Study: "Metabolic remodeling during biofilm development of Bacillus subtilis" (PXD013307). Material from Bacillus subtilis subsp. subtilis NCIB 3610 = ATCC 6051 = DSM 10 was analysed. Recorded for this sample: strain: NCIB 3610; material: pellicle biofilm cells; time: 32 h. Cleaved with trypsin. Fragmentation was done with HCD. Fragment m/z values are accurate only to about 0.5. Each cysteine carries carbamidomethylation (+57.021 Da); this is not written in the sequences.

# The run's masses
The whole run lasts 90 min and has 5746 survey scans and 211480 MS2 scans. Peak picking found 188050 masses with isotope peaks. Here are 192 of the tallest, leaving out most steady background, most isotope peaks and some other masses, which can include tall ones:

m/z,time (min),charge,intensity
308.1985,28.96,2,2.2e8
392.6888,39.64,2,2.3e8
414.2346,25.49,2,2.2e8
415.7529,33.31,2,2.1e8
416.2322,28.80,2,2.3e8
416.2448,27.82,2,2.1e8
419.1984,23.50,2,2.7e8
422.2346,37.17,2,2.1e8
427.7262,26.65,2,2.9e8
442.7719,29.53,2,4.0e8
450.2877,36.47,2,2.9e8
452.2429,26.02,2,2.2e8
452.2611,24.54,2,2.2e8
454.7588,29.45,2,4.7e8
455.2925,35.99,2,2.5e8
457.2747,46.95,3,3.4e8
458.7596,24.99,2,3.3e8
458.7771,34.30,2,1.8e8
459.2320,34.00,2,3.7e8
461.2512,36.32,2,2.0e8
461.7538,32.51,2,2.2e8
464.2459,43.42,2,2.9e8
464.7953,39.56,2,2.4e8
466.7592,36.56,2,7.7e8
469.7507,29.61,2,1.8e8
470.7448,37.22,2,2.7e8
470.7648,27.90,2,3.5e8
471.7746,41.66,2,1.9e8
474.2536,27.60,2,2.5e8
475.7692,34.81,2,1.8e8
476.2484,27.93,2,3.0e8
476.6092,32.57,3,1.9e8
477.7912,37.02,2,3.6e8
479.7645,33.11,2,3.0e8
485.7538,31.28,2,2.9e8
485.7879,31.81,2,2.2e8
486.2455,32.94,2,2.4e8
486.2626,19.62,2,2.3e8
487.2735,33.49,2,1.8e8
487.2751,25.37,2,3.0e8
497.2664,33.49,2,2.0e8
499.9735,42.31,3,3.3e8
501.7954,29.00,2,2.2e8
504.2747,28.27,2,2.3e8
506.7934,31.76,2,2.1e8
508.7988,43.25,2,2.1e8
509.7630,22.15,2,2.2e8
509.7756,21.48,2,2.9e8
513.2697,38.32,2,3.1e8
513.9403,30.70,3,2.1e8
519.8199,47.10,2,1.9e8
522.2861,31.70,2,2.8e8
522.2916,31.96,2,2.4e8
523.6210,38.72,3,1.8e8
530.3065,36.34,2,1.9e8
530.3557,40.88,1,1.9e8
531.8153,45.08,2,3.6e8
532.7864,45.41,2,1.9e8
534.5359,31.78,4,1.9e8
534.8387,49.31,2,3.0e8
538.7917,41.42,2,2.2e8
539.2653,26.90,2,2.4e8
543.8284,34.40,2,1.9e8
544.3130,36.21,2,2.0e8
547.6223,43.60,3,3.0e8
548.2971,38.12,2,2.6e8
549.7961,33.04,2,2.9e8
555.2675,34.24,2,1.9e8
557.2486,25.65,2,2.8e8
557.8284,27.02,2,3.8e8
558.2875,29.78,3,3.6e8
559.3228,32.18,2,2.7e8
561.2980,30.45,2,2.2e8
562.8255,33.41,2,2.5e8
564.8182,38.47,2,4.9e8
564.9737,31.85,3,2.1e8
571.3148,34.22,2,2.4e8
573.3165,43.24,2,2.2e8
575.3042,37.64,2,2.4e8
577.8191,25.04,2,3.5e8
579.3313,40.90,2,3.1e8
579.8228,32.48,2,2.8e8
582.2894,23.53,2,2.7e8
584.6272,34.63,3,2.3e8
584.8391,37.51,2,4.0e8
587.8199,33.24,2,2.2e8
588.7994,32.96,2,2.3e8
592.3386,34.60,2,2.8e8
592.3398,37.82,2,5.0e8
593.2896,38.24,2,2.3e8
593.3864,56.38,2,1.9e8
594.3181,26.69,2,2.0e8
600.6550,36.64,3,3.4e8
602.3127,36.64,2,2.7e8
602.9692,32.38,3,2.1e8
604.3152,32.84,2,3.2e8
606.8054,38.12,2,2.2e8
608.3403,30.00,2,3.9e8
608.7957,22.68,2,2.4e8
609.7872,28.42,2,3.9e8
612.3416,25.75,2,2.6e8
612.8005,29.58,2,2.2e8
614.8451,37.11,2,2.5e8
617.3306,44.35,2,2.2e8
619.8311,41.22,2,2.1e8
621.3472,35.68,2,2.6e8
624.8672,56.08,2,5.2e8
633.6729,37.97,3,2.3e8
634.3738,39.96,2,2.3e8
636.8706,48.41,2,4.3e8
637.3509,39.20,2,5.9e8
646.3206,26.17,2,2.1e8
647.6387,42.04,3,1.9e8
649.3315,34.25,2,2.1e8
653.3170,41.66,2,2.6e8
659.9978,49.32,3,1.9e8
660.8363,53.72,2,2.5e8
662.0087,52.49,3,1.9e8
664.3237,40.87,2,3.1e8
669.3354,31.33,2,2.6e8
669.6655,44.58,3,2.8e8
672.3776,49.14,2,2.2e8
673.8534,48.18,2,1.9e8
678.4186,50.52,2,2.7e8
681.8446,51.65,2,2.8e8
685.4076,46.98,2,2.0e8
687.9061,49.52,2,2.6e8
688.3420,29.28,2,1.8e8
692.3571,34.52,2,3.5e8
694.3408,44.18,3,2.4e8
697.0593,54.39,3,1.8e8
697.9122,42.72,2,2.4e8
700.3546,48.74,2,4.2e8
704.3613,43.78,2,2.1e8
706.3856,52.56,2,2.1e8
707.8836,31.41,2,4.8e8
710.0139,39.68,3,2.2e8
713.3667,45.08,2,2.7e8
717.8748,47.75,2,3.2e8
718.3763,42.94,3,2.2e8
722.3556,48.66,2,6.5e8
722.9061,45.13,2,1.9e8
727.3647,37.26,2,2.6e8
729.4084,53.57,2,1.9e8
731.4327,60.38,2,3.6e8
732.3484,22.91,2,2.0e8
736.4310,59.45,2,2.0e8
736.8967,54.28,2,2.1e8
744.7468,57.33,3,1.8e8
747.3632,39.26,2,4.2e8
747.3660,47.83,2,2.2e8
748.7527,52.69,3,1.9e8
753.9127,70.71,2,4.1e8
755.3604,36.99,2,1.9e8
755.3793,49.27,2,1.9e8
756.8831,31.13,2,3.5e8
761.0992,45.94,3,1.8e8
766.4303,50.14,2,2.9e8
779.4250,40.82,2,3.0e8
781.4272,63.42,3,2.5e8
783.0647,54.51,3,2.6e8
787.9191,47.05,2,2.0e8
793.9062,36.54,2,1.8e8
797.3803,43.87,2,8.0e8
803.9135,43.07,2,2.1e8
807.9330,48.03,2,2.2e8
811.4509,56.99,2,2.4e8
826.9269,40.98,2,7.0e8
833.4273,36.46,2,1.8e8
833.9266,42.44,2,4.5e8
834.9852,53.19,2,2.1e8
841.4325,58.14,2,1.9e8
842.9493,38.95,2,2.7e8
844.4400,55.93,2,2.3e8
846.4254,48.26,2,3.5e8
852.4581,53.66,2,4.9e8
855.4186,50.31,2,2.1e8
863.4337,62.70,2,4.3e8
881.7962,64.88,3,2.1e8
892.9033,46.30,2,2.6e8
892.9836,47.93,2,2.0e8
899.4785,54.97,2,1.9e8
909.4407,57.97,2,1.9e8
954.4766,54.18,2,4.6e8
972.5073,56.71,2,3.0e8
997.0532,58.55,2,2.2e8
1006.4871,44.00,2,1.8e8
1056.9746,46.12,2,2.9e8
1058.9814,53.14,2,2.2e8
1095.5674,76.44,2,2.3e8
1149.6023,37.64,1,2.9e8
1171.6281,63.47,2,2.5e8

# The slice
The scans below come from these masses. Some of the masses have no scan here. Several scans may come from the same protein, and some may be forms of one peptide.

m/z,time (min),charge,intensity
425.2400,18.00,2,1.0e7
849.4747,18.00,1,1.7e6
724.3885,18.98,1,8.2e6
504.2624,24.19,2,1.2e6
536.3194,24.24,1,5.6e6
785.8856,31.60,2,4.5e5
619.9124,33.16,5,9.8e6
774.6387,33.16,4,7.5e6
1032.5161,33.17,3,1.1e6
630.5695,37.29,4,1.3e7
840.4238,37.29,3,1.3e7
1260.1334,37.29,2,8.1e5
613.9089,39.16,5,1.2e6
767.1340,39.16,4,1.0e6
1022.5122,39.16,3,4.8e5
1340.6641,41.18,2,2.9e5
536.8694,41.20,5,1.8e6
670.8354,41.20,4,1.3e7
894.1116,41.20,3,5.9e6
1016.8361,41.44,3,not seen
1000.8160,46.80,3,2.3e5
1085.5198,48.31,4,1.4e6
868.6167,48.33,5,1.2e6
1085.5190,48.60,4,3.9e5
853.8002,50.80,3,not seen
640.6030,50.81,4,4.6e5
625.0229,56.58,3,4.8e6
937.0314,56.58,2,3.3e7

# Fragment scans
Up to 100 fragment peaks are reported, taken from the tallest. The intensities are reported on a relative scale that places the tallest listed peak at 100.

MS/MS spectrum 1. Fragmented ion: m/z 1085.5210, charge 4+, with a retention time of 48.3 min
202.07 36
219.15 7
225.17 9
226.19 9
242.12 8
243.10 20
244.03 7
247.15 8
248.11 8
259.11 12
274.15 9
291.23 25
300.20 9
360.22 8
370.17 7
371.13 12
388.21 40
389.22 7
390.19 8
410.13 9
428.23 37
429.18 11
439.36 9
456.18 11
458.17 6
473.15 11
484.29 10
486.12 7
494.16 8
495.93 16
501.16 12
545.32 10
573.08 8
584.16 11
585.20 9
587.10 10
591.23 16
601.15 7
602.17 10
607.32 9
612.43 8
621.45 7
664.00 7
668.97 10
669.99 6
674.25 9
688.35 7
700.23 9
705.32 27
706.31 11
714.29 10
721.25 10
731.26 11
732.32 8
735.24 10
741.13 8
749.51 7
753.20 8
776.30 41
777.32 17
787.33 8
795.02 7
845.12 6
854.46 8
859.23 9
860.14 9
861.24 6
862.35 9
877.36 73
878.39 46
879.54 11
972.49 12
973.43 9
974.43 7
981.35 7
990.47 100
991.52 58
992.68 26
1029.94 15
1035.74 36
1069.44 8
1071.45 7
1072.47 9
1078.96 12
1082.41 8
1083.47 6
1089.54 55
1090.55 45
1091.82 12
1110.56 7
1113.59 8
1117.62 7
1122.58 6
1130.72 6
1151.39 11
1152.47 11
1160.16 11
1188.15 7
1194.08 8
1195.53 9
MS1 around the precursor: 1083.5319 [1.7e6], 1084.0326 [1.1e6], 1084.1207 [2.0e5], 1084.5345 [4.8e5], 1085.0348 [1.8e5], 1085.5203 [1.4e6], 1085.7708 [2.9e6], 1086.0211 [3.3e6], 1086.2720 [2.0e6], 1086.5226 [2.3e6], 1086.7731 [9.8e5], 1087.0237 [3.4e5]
Suggested sequence: NSGELTFLNHQLIDGPSPCHVSVDDQNQFVLTANYHSGK
Estimated probability: 99%
Peak annotations:
ion	m/z
b2	202.07
b3	259.11
y3-NH3	274.15
y3	291.23
b4-H2O	370.17
b4-NH3	371.13
b4	388.21
b4 13C	389.22
y4	428.23
y4 13C	429.18
y8(2+)	439.36
y9(2+)	495.93
b5	501.16
y10(2+)	545.32
y5	591.23
b6	602.17
b11(2+)	621.45
y6-NH3	688.35
y6	705.32
y6 13C	706.31
y7	776.30
y7 13C	777.32
b8	862.35
y8	877.36
y8 13C	878.39
y9-H2O	972.49
y9	990.47
y9 13C	991.52
y10-H2O	1071.45
y10-NH3	1072.47
y10	1089.54
y10 13C	1090.55
b10	1113.59
y31(3+)	1160.16

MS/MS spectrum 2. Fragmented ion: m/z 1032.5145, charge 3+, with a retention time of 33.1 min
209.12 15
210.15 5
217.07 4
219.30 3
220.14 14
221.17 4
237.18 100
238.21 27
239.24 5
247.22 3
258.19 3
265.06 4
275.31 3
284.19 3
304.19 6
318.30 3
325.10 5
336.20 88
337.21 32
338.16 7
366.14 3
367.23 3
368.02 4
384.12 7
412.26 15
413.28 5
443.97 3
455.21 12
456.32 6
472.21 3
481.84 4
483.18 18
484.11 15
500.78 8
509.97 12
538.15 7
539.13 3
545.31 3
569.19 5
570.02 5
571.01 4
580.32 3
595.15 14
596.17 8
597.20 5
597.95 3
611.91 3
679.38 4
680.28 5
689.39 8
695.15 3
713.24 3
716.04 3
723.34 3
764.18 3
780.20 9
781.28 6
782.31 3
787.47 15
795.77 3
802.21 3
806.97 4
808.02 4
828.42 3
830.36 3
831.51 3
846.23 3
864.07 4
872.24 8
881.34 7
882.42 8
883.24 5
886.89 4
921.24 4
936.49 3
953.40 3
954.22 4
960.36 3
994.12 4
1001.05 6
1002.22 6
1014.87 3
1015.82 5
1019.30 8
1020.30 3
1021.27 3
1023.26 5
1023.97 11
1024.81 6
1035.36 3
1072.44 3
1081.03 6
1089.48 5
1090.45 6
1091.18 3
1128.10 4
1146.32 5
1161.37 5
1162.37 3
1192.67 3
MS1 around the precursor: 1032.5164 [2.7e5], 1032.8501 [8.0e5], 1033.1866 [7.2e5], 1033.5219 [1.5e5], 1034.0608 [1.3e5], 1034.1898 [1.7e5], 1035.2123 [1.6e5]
Suggested sequence: VHVFPVQEDGSLQSPVSEAAHTGKGPHER
Estimated probability: 99%
Peak annotations:
ion	m/z
a2	209.12
b2	237.18
b3	336.20
a4	455.21
b4	483.18
y9(2+)	509.97
y4	538.15
y4 13C	539.13
b5	580.32
y5	595.15
b6	679.38
y6	723.34
y7	780.20
y8	881.34
y10	1089.48
b10-H2O	1090.45

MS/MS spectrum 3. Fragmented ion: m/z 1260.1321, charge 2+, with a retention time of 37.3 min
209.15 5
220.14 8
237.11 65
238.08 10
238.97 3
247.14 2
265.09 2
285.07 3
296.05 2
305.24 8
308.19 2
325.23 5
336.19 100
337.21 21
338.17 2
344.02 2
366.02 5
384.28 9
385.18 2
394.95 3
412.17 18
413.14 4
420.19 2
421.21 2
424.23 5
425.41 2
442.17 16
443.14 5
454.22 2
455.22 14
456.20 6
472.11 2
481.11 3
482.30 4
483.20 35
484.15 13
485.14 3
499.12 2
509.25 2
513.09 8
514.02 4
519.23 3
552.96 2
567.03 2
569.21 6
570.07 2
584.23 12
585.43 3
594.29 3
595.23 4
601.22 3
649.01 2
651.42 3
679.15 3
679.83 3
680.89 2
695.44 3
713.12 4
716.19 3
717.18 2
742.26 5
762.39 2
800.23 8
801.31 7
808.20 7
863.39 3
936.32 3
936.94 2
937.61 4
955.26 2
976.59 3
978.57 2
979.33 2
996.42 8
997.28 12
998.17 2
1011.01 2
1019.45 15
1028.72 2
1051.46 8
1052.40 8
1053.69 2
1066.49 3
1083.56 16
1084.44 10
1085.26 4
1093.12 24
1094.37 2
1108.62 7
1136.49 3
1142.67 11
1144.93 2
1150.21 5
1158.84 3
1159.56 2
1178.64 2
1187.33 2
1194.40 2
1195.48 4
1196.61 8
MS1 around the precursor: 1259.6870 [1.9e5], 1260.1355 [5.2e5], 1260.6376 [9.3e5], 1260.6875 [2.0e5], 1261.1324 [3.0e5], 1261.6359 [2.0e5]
Against scan 2, this peptide measures about 576.27 Da lighter. Recurring here: scan 2's b2, b3 and b4. Moved by the same mass: that scan's y8 to 305.24 (y3 here), y10 to 513.09 (y5 here).
Suggested sequence: VHVFPVQEDGSLQSPVSEAAHTGK
Estimated probability: 99%
Peak annotations:
ion	m/z
a2	209.15
b2	237.11
y3	305.24
a3	308.19
b3	336.19
y4-H2O	424.23
y4	442.17
y4 13C	443.14
a4	455.22
b4	483.20
b4 13C	484.15
y5	513.09
y5 13C	514.02
y6	584.23
y6 13C	585.43
a6	651.42
y8	800.23
y10	996.42
y20(2+)	1019.45
b9	1051.46
y11-NH3	1066.49
y11	1083.56
y11 13C	1084.44
b11	1195.48

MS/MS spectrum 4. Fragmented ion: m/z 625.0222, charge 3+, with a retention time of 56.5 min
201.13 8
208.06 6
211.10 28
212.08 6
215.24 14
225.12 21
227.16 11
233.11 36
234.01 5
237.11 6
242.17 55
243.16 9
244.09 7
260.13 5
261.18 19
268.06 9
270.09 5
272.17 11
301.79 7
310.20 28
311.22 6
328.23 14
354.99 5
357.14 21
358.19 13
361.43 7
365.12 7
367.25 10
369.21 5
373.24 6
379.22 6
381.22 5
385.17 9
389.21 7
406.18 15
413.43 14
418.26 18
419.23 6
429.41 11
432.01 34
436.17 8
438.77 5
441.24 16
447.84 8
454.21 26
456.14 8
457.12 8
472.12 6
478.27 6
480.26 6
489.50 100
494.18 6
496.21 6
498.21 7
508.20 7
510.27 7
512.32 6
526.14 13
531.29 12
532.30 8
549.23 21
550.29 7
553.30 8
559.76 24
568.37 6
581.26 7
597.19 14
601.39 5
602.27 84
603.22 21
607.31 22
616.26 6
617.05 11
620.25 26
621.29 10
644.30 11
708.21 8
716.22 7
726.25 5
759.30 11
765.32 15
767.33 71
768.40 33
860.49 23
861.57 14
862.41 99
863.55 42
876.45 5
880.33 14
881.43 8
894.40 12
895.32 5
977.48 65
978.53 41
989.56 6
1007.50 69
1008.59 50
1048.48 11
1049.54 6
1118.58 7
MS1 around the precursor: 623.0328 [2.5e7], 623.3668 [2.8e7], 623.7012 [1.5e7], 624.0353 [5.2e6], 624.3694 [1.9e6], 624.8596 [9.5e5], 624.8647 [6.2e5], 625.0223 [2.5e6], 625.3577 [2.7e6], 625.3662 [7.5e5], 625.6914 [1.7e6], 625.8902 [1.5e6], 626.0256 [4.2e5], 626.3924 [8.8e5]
Suggested sequence: LTLLPSTVSVPYPVCVK
Estimated probability: 99%
Peak annotations:
ion	m/z
b2	215.24
b3-H2O	310.20
b3	328.23
y3-NH3	389.21
y3	406.18
b8(2+)	413.43
y7(2+)	432.01
b4	441.24
y5	602.27
y5 13C	603.22
b6-H2O	607.31
y6	765.32
y7	862.41
y7 13C	863.55
y9	1048.48
y9 13C	1049.54

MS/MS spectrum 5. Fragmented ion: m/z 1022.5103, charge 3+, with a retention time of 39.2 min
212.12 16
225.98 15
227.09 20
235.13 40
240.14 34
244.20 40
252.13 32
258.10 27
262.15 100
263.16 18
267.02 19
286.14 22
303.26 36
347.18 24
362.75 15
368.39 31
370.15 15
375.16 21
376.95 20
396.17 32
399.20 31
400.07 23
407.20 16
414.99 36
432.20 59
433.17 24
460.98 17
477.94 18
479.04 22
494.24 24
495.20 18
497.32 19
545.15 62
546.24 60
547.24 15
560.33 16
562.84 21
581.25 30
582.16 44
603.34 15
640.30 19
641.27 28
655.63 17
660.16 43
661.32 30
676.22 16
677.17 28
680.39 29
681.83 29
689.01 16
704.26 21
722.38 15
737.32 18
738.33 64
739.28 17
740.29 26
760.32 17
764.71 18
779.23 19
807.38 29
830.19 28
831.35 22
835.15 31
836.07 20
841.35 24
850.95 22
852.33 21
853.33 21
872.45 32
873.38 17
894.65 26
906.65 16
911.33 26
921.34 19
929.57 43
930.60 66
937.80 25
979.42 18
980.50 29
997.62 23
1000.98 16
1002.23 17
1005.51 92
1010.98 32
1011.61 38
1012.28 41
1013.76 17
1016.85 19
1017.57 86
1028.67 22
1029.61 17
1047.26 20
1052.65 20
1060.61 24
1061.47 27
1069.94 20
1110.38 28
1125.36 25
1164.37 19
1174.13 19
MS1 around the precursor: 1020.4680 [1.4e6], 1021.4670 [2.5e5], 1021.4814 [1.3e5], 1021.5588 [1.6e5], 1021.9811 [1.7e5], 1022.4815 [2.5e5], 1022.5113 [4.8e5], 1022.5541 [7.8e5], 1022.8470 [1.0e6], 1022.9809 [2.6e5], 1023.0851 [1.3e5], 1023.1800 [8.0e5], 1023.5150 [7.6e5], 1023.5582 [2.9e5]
Suggested sequence: QEKPHTHYAGFTPEHNYVVAVDLGIDK
Estimated probability: 99%
Peak annotations:
ion	m/z
b2	258.10
y2	262.15
y3	375.16
y4	432.20
y5	545.15
y6	660.16
b6-NH3	704.26
y15(2+)	835.15
b7-NH3 or b22(3+)	841.35
y9	929.57
y10	1028.67
y10 13C	1029.61

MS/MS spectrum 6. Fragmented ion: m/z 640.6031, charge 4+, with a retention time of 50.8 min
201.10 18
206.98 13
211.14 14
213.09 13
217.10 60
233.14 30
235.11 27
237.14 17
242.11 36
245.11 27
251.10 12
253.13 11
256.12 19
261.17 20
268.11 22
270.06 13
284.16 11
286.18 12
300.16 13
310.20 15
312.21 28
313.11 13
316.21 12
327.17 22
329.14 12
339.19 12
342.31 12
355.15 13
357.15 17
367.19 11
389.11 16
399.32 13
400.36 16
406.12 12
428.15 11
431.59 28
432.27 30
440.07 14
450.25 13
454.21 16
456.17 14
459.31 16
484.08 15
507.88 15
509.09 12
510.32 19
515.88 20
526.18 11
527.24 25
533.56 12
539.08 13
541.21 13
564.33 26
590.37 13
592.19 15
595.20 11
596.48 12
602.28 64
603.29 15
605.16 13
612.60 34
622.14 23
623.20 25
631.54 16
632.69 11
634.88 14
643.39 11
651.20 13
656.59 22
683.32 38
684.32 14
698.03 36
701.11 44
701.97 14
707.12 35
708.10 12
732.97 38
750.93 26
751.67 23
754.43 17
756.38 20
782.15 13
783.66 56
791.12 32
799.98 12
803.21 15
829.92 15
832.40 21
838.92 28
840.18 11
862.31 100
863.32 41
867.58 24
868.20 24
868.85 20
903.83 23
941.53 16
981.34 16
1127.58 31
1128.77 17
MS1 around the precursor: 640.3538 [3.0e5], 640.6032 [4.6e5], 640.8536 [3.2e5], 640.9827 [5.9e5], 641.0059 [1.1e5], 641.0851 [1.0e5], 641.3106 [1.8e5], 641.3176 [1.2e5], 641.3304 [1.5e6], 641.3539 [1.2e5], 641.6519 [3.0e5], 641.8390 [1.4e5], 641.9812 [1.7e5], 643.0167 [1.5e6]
Relative to scan 4, this peptide measures about 686.34 Da heavier. Shared peaks include scan 4's y3, y5 and y7. Shifted by that mass, divided by the ion's charge: scan 4's b4 to 1127.58 (b10 here), b8(2+) to 756.38 (b14(2+) here).
Suggested sequence: DKETGRLTLLPSTVSVPYPVCVK
Estimated probability: 99%
Peak annotations:
ion	m/z
b3-H2O	355.15
y3	406.12
b4-H2O	456.17
b9(2+)	507.88
y5	602.28
y5 13C	603.29
b11(2+)	612.60
b12(2+)	656.59
b13-H2O(2+)	698.03
b13(2+)	707.12
b14(2+)	756.38
b15-H2O(2+)	791.12
b15(2+)	799.98
y15(2+)	829.92
y7	862.31
y7 13C	863.32
b10	1127.58
b10 13C	1128.77

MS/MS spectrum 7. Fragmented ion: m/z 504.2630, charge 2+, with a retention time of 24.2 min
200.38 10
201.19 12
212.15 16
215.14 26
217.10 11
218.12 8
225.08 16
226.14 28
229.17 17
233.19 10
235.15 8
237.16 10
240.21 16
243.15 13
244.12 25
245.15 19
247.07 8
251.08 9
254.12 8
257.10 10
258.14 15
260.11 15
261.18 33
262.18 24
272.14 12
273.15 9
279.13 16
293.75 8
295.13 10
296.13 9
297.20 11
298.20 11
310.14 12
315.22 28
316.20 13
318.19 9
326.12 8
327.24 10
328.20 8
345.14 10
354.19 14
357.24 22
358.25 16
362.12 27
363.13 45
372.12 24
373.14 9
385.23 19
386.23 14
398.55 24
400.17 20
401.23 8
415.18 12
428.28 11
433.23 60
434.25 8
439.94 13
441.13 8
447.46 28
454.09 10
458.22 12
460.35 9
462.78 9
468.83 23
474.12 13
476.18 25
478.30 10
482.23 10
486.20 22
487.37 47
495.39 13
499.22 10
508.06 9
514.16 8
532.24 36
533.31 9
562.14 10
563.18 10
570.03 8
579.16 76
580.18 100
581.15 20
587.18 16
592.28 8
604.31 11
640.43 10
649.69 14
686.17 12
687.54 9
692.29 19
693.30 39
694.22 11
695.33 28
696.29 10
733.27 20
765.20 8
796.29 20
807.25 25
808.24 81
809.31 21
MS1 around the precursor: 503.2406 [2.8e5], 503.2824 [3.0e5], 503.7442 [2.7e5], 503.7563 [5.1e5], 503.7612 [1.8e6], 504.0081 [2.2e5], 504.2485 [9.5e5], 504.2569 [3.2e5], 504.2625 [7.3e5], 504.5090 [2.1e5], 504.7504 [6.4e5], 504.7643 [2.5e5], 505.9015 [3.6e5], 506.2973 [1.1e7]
Suggested sequence: NPTYVATNK
Estimated probability: 99%
Peak annotations:
ion	m/z
b2	212.15
y2-H2O	243.15
y2-NH3	244.12
y2	261.18
b3-H2O	295.13
y3-NH3	345.14
y3	362.12
y4	433.23
y4 13C	434.25
b4	476.18
p-H2O(2+)	495.39
y5-H2O	514.16
y5	532.24
y5 13C	533.31
y6	695.33
y6 13C	696.29
y7	796.29

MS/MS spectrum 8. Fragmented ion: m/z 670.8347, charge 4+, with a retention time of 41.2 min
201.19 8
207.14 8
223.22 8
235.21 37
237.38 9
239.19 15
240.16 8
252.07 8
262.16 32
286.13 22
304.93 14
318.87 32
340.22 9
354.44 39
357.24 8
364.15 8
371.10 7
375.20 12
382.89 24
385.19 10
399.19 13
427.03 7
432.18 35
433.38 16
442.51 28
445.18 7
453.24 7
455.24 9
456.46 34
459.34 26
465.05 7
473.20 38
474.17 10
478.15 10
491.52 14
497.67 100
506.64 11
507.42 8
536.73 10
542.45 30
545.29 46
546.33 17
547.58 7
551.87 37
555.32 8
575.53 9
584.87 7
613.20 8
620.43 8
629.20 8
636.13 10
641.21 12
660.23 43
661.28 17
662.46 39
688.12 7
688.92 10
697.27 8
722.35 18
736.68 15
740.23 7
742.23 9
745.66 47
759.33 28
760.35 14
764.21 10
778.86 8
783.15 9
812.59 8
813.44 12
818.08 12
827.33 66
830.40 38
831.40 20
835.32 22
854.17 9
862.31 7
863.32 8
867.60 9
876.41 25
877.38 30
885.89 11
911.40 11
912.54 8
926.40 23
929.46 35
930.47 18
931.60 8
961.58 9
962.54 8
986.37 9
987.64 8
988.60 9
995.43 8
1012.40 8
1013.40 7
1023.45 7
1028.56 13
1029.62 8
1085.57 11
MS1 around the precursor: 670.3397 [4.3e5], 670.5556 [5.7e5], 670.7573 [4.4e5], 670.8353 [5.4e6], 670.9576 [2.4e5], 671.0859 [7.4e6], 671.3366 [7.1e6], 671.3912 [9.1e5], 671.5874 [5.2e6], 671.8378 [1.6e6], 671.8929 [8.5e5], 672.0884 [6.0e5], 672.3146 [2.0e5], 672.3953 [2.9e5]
Relative to scan 5, the neutral mass is about 385.20 Da lighter. The peaks in common include that scan's y2, y3, y4, y5, y6, y9 and y10.
Suggested sequence: PHTHYAGFTPEHNYVVAVDLGIDK
Estimated probability: 99%
Peak annotations:
ion	m/z
y2	262.16
b5(2+)	318.87
b6(2+)	354.44
y3-H2O	357.24
y3	375.20
y4	432.18
a4	445.18
b8(2+)	456.46
b4	473.20
b4 13C	474.17
b9(2+)	506.64
y5	545.29
y5 13C	546.33
b14(3+)	551.87
b10(2+)	555.32
y6	660.23
y6 13C	661.28
b12(2+)	688.12
y13(2+)	722.35
b13(2+)	745.66
y7	759.33
y7 13C	760.35
b7	764.21
b14(2+)	827.33
y8	830.40
y8 13C	831.40
b15(2+) or y16-H2O(2+)	876.41
y16(2+)	885.89
b8	911.40
b16(2+)	926.40
y9	929.46
y9 13C	930.47
b17(2+)	961.58
y18(2+)	987.64
b9	1012.40
y19(2+)	1023.45
y10	1028.56
y10 13C	1029.62

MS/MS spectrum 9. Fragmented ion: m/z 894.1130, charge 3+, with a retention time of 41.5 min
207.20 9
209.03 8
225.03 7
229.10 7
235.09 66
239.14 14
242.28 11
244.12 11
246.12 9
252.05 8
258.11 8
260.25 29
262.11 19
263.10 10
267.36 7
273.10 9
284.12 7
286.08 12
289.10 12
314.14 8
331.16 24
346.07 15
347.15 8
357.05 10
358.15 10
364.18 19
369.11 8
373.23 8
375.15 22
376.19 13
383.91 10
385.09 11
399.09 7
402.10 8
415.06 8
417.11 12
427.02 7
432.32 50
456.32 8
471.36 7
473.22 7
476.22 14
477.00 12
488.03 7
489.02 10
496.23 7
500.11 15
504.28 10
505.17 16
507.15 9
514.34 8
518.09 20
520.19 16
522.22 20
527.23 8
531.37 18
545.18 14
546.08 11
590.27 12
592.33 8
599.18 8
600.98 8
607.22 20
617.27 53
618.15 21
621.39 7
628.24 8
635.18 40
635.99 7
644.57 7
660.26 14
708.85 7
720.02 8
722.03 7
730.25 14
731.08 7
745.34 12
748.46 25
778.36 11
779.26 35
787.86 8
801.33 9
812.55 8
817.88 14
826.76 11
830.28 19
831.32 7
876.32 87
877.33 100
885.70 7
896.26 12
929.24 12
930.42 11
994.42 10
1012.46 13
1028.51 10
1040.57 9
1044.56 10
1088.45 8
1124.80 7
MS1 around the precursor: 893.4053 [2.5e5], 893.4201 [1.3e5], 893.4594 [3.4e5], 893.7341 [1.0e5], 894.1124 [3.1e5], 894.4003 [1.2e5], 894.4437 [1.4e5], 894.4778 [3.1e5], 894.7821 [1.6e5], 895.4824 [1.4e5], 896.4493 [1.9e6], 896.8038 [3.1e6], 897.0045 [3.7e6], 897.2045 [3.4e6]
The same neutral mass as scan 8, in a different charge state and at about the same time. Recurring here: that scan's y3, y4, y5, y6, y8, y10, y13(2+) and y16(2+).
Suggested sequence: PHTHYAGFTPEHNYVVAVDLGIDK
Estimated probability: 99%
Peak annotations:
ion	m/z
b2	235.09
y2-H2O	244.12
y2	262.11
y3	375.15
y4	432.32
b4	473.22
y5-H2O	527.23
y5	545.18
y6	660.26
y13(2+)	722.03
b13(2+)	745.34
y8-H2O	812.55
y8	830.28
y8 13C	831.32
b15(2+)	876.32
y16(2+)	885.70
b9-H2O	994.42
b9	1012.46
y10	1028.51

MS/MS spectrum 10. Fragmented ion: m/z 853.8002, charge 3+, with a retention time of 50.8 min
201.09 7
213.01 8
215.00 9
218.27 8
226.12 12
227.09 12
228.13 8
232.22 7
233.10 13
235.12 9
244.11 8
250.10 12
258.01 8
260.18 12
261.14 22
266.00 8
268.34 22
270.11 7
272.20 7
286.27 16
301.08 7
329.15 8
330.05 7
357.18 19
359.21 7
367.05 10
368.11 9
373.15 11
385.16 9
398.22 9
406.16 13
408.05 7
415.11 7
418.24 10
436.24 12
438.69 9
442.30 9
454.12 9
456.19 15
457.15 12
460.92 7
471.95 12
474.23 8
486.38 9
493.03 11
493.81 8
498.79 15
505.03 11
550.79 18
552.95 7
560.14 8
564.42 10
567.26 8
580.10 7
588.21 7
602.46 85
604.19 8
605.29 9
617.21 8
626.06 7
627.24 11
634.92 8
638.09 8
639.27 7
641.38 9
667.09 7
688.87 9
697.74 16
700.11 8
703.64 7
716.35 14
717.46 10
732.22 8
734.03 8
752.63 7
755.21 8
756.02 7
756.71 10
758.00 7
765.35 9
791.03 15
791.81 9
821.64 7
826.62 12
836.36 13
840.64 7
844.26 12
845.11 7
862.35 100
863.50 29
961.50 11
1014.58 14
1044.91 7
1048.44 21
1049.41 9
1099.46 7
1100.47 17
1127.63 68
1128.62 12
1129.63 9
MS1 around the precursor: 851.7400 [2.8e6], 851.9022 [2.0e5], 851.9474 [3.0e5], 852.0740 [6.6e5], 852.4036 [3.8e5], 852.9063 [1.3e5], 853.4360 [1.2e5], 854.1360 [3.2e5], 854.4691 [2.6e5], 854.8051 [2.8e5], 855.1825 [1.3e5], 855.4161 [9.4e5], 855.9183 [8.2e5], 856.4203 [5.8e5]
Same neutral mass as scan 6, in a different charge state and at about the same time. Shared peaks include that scan's b10, b14(2+), y3, y5 and y7.
Suggested sequence: DKETGRLTLLPSTVSVPYPVCVK
Estimated probability: 99%
Peak annotations:
ion	m/z
b2-H2O	226.12
b2	244.11
b3	373.15
y3	406.16
b4-H2O	456.19
b4	474.23
b10(2+)	564.42
y5	602.46
b14(2+)	756.71
y6	765.35
y7	862.35
y7 13C	863.50
y8	961.50
b9	1014.58
y9	1048.44
y9 13C	1049.41
b10	1127.63
b10 13C	1128.62

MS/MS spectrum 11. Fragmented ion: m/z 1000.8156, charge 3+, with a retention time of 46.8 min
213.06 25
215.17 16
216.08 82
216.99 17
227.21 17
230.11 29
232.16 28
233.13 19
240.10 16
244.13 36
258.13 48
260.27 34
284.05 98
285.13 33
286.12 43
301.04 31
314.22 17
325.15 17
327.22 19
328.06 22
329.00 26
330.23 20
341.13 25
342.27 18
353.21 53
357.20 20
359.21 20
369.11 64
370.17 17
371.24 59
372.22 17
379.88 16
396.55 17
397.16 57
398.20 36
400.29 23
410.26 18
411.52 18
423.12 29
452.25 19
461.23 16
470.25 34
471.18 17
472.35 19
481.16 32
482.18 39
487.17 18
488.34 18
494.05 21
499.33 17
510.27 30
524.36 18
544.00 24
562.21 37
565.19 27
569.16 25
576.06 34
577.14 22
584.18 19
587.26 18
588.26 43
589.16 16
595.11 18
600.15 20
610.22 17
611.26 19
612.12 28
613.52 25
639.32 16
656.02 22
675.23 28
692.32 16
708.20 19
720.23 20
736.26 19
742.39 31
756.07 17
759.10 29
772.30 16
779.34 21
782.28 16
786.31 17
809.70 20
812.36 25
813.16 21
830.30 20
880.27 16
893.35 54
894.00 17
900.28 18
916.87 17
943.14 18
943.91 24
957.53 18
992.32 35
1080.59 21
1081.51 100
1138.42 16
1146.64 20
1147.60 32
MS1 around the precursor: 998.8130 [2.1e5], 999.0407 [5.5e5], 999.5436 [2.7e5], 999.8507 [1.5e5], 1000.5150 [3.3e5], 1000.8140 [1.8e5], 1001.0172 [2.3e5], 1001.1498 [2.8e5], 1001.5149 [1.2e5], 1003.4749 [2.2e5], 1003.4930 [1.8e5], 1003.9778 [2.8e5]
Suggested sequence: EIQVVSAIPDDFTDNSQGSAIHVTQDGR as its M+1 isotope
Estimated probability: 40%
Peak annotations:
ion	m/z
a2 or y2-NH3	215.17
y2	232.16
b3-H2O	353.21
b3	371.24
b3 13C	372.22
b4-H2O	452.25
b4	470.25
y5	576.06
b6-NH3	639.32
y6	675.23
y7	812.36
y17(2+)	916.87
y20(2+)	1080.59

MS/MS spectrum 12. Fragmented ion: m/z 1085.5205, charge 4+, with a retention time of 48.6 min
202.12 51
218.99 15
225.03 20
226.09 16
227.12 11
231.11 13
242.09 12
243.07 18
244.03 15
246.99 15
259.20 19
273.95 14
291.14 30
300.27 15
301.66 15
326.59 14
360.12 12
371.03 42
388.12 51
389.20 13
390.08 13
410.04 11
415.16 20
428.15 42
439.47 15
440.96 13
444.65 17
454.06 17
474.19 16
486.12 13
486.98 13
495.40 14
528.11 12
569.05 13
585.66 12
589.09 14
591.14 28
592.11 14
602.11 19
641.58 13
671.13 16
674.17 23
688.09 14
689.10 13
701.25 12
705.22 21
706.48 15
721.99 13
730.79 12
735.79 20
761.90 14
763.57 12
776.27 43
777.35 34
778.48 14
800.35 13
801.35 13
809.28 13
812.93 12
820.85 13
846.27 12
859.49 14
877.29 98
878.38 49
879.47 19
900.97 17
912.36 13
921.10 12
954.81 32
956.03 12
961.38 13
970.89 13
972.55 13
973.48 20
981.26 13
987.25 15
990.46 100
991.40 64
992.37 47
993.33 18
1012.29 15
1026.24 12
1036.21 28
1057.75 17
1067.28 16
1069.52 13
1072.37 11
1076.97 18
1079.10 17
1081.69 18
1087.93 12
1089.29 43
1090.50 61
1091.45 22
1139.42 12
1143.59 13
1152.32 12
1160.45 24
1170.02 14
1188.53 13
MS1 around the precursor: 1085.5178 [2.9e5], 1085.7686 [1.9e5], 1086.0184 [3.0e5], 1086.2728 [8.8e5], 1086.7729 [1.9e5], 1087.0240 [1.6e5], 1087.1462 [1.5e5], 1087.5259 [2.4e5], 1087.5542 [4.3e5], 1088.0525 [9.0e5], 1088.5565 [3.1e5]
The same precursor as scan 1 and at about the same time. The peaks in common include scan 1's y3, y4, y5, y6, y7, y8, y9 and y10.
Suggested sequence: NSGELTFLNHQLIDGPSPCHVSVDDQNQFVLTANYHSGK
Estimated probability: 90%
Peak annotations:
ion	m/z
b2	202.12
a3	231.11
y3	291.14
b4-NH3	371.03
b4	388.12
b4 13C	389.20
y4	428.15
y5	591.14
y5 13C	592.11
b6	602.11
y6	705.22
y7	776.27
y8	877.29
y8 13C	878.38
b26(3+)	954.81
y9	990.46
y9 13C	991.40
y10	1089.29

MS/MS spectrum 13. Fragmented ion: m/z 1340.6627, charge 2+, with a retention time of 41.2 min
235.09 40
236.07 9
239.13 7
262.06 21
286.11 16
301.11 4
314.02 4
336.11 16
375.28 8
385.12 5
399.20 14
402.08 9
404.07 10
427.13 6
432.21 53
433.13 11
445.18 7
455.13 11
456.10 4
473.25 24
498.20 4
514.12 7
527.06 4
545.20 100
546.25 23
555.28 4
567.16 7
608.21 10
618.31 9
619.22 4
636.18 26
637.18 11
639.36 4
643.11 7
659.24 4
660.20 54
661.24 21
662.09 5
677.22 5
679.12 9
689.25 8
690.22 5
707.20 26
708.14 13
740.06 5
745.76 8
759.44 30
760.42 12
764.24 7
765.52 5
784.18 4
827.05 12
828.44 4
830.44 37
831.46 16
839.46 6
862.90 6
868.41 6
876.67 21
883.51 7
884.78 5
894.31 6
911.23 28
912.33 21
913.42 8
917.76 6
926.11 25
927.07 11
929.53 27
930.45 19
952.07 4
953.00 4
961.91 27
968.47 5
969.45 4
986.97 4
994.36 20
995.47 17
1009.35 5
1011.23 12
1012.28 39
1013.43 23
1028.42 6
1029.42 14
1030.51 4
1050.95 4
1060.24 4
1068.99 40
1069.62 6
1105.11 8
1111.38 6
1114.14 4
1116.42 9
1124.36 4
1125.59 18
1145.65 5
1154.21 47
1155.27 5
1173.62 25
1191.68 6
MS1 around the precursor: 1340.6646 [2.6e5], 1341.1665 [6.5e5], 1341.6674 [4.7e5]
The same neutral mass as scan 8, at another charge and at about the same time. Recurring here: scan 8's y3, y4, y5, y6, y7, y8, y9 and y10.
Suggested sequence: PHTHYAGFTPEHNYVVAVDLGIDK
Estimated probability: 99%
Peak annotations:
ion	m/z
b2	235.09
y2	262.06
b3	336.11
y3	375.28
y4	432.21
y4 13C	433.13
a4	445.18
b4-H2O	455.13
b4-H2O 13C	456.10
b4	473.25
y5	545.20
y5 13C	546.25
a5	608.21
b5-H2O	618.31
b5-H2O 13C	619.22
b5	636.18
b5 13C	637.18
y6	660.20
y6 13C	661.24
b6-H2O	689.25
b6	707.20
b6 13C	708.14
y7	759.44
y7 13C	760.42
b7	764.24
y8	830.44
y8 13C	831.46
b8	911.23
b8 13C	912.33
b16(2+)	926.11
y9	929.53
y9 13C	930.45
b9-H2O	994.36
b9	1012.28
b9 13C	1013.43
y10	1028.42
y11	1191.68

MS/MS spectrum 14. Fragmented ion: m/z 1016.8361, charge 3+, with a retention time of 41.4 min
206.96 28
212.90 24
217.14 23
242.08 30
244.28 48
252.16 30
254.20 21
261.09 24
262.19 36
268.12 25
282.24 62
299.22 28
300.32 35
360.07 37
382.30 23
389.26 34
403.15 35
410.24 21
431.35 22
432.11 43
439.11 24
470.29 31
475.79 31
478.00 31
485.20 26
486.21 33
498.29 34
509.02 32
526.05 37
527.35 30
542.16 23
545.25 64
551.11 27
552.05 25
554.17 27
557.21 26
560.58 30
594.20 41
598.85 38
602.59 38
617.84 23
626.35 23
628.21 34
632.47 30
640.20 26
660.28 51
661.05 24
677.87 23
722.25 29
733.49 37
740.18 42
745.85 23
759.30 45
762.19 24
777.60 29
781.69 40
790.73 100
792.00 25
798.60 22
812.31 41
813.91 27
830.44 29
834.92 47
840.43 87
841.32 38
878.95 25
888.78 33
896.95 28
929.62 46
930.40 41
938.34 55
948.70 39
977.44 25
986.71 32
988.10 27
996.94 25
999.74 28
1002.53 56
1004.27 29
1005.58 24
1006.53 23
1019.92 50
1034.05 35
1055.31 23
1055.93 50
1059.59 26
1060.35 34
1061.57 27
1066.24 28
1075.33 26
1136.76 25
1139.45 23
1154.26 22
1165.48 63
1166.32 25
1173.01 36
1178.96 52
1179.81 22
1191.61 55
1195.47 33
Compared with scan 5, this peptide measures about 17.02 Da lighter. Shared peaks include that scan's y2, y4, y5, y6 and y15(2+).
Suggested sequence: [Gln->pyro-Glu]-QEKPHTHYAGFTPEHNYVVAVDLGIDK
Estimated probability: 99%
Peak annotations:
ion	m/z
y2	262.19
y4	432.11
y5	545.25
y15(3+)	557.21
b11(2+)	640.20
y6	660.28
y7	759.30
y8	830.44
y15(2+)	834.92
b16(2+) or y9	929.62
b8	1004.27
b18(2+)	1060.35
b9	1075.33
y21(2+)	1173.01
y11	1191.61
b21(2+)	1195.47

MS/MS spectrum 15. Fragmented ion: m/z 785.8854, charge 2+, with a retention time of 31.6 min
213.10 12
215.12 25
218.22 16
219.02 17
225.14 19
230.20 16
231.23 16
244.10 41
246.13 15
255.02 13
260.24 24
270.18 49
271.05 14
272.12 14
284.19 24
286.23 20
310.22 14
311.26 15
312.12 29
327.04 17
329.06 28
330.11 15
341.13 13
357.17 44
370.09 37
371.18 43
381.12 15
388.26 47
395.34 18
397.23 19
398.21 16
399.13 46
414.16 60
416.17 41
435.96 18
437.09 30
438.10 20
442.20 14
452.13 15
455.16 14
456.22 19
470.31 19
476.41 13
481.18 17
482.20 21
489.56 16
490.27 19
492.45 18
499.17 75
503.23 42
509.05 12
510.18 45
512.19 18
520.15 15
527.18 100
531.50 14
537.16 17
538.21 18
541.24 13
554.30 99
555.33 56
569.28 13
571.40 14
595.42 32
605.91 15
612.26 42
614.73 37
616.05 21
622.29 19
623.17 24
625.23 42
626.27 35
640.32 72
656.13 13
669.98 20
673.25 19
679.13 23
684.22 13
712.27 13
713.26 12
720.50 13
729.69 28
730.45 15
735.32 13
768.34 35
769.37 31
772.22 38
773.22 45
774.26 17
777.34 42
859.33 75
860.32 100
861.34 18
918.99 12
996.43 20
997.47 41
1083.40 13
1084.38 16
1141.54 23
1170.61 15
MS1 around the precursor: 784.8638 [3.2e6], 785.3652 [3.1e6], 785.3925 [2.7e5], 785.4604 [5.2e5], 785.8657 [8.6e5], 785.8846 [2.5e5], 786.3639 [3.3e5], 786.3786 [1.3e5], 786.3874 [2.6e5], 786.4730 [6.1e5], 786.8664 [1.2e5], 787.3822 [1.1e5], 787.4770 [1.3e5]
Suggested sequence: LTESGSHSFAPGAGPR
Estimated probability: 99%
Peak annotations:
ion	m/z
b2	215.12
y2-NH3	255.02
y3-NH3	312.12
y3	329.06
y6-NH3	537.16
y6	554.30
y7	625.23
a7	684.22
b7	712.27
y8	772.22
y9	859.33
y10	996.43
y11	1083.40

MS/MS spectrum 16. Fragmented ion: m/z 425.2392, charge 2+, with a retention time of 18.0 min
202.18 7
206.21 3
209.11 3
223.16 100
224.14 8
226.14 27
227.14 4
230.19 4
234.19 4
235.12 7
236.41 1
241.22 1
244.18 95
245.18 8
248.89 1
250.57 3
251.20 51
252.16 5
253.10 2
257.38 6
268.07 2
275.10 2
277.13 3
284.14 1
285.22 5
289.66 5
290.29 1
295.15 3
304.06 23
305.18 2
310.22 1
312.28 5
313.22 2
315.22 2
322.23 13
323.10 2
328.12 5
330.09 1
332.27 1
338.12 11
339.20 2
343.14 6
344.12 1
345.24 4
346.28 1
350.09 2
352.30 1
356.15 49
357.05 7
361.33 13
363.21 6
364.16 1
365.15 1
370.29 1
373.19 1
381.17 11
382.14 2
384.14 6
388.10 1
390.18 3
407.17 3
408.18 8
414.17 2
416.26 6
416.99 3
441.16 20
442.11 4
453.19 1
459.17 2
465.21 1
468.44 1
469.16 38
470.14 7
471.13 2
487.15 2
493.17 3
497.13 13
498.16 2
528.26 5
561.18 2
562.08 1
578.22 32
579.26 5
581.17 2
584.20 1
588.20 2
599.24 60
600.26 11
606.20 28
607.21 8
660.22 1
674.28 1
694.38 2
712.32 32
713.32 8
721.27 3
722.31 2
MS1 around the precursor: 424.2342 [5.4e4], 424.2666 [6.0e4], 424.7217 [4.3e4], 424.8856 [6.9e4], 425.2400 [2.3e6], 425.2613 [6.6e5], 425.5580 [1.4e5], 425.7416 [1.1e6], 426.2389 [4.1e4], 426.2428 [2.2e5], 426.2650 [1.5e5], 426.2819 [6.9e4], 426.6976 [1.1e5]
Suggested sequence: HIAFHPK
Estimated probability: 99%
Peak annotations:
ion	m/z
a2	223.16
y2-H2O or b4-H2O(2+)	226.14
y2	244.18
b2	251.20
b3-H2O	304.06
b3	322.23
y3	381.17
y3 13C	382.14
a4	441.16
b4	469.16
b4 13C	470.14
y4	528.26
y5	599.24
y5 13C	600.26
b5	606.20
b5 13C	607.21
y6	712.32
y6 13C	713.32

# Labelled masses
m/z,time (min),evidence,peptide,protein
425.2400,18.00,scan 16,HIAFHPK,pgl
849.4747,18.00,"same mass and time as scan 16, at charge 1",HIAFHPK,pgl
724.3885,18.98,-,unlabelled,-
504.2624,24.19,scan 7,NPTYVATNK,pgl
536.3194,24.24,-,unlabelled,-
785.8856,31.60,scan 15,LTESGSHSFAPGAGPR,pgl
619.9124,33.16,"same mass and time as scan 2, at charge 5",VHVFPVQEDGSLQSPVSEAAHTGKGPHER,pgl
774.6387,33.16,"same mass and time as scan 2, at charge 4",VHVFPVQEDGSLQSPVSEAAHTGKGPHER,pgl
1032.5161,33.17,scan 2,VHVFPVQEDGSLQSPVSEAAHTGKGPHER,pgl
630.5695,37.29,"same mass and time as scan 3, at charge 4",VHVFPVQEDGSLQSPVSEAAHTGK,pgl
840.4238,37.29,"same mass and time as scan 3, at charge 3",VHVFPVQEDGSLQSPVSEAAHTGK,pgl
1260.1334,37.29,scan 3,VHVFPVQEDGSLQSPVSEAAHTGK,pgl
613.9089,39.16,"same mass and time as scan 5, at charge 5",QEKPHTHYAGFTPEHNYVVAVDLGIDK,pgl
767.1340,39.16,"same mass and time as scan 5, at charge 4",QEKPHTHYAGFTPEHNYVVAVDLGIDK,pgl
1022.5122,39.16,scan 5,QEKPHTHYAGFTPEHNYVVAVDLGIDK,pgl
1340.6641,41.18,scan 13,PHTHYAGFTPEHNYVVAVDLGIDK,pgl
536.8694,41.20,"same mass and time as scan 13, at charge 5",PHTHYAGFTPEHNYVVAVDLGIDK,pgl
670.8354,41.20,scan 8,PHTHYAGFTPEHNYVVAVDLGIDK,pgl
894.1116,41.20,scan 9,PHTHYAGFTPEHNYVVAVDLGIDK,pgl
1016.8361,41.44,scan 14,[Gln->pyro-Glu]-QEKPHTHYAGFTPEHNYVVAVDLGIDK,pgl
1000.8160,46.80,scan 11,EIQVVSAIPDDFTDNSQGSAIHVTQDGR as its M+1 isotope (only a guess),"pgl, if the peptide is right"
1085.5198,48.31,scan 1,NSGELTFLNHQLIDGPSPCHVSVDDQNQFVLTANYHSGK,pgl
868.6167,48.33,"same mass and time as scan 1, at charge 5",NSGELTFLNHQLIDGPSPCHVSVDDQNQFVLTANYHSGK,pgl
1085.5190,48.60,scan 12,NSGELTFLNHQLIDGPSPCHVSVDDQNQFVLTANYHSGK,pgl
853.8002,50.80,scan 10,DKETGRLTLLPSTVSVPYPVCVK,pgl
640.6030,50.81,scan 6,DKETGRLTLLPSTVSVPYPVCVK,pgl
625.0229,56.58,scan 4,LTLLPSTVSVPYPVCVK,pgl
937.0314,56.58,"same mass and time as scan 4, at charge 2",LTLLPSTVSVPYPVCVK,pgl

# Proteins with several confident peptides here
- Scans 1, 2, 3, 4, 5, 6, 7, 8, 9, 10, 12, 13, 14, 15 and 16: 10 peptides of 6-phosphogluconolactonase (pgl, O34499). These scans cover residues 42-50, 75-169, 180-202 and 322-344 of its 349 residues. Scan 11 may belong here too.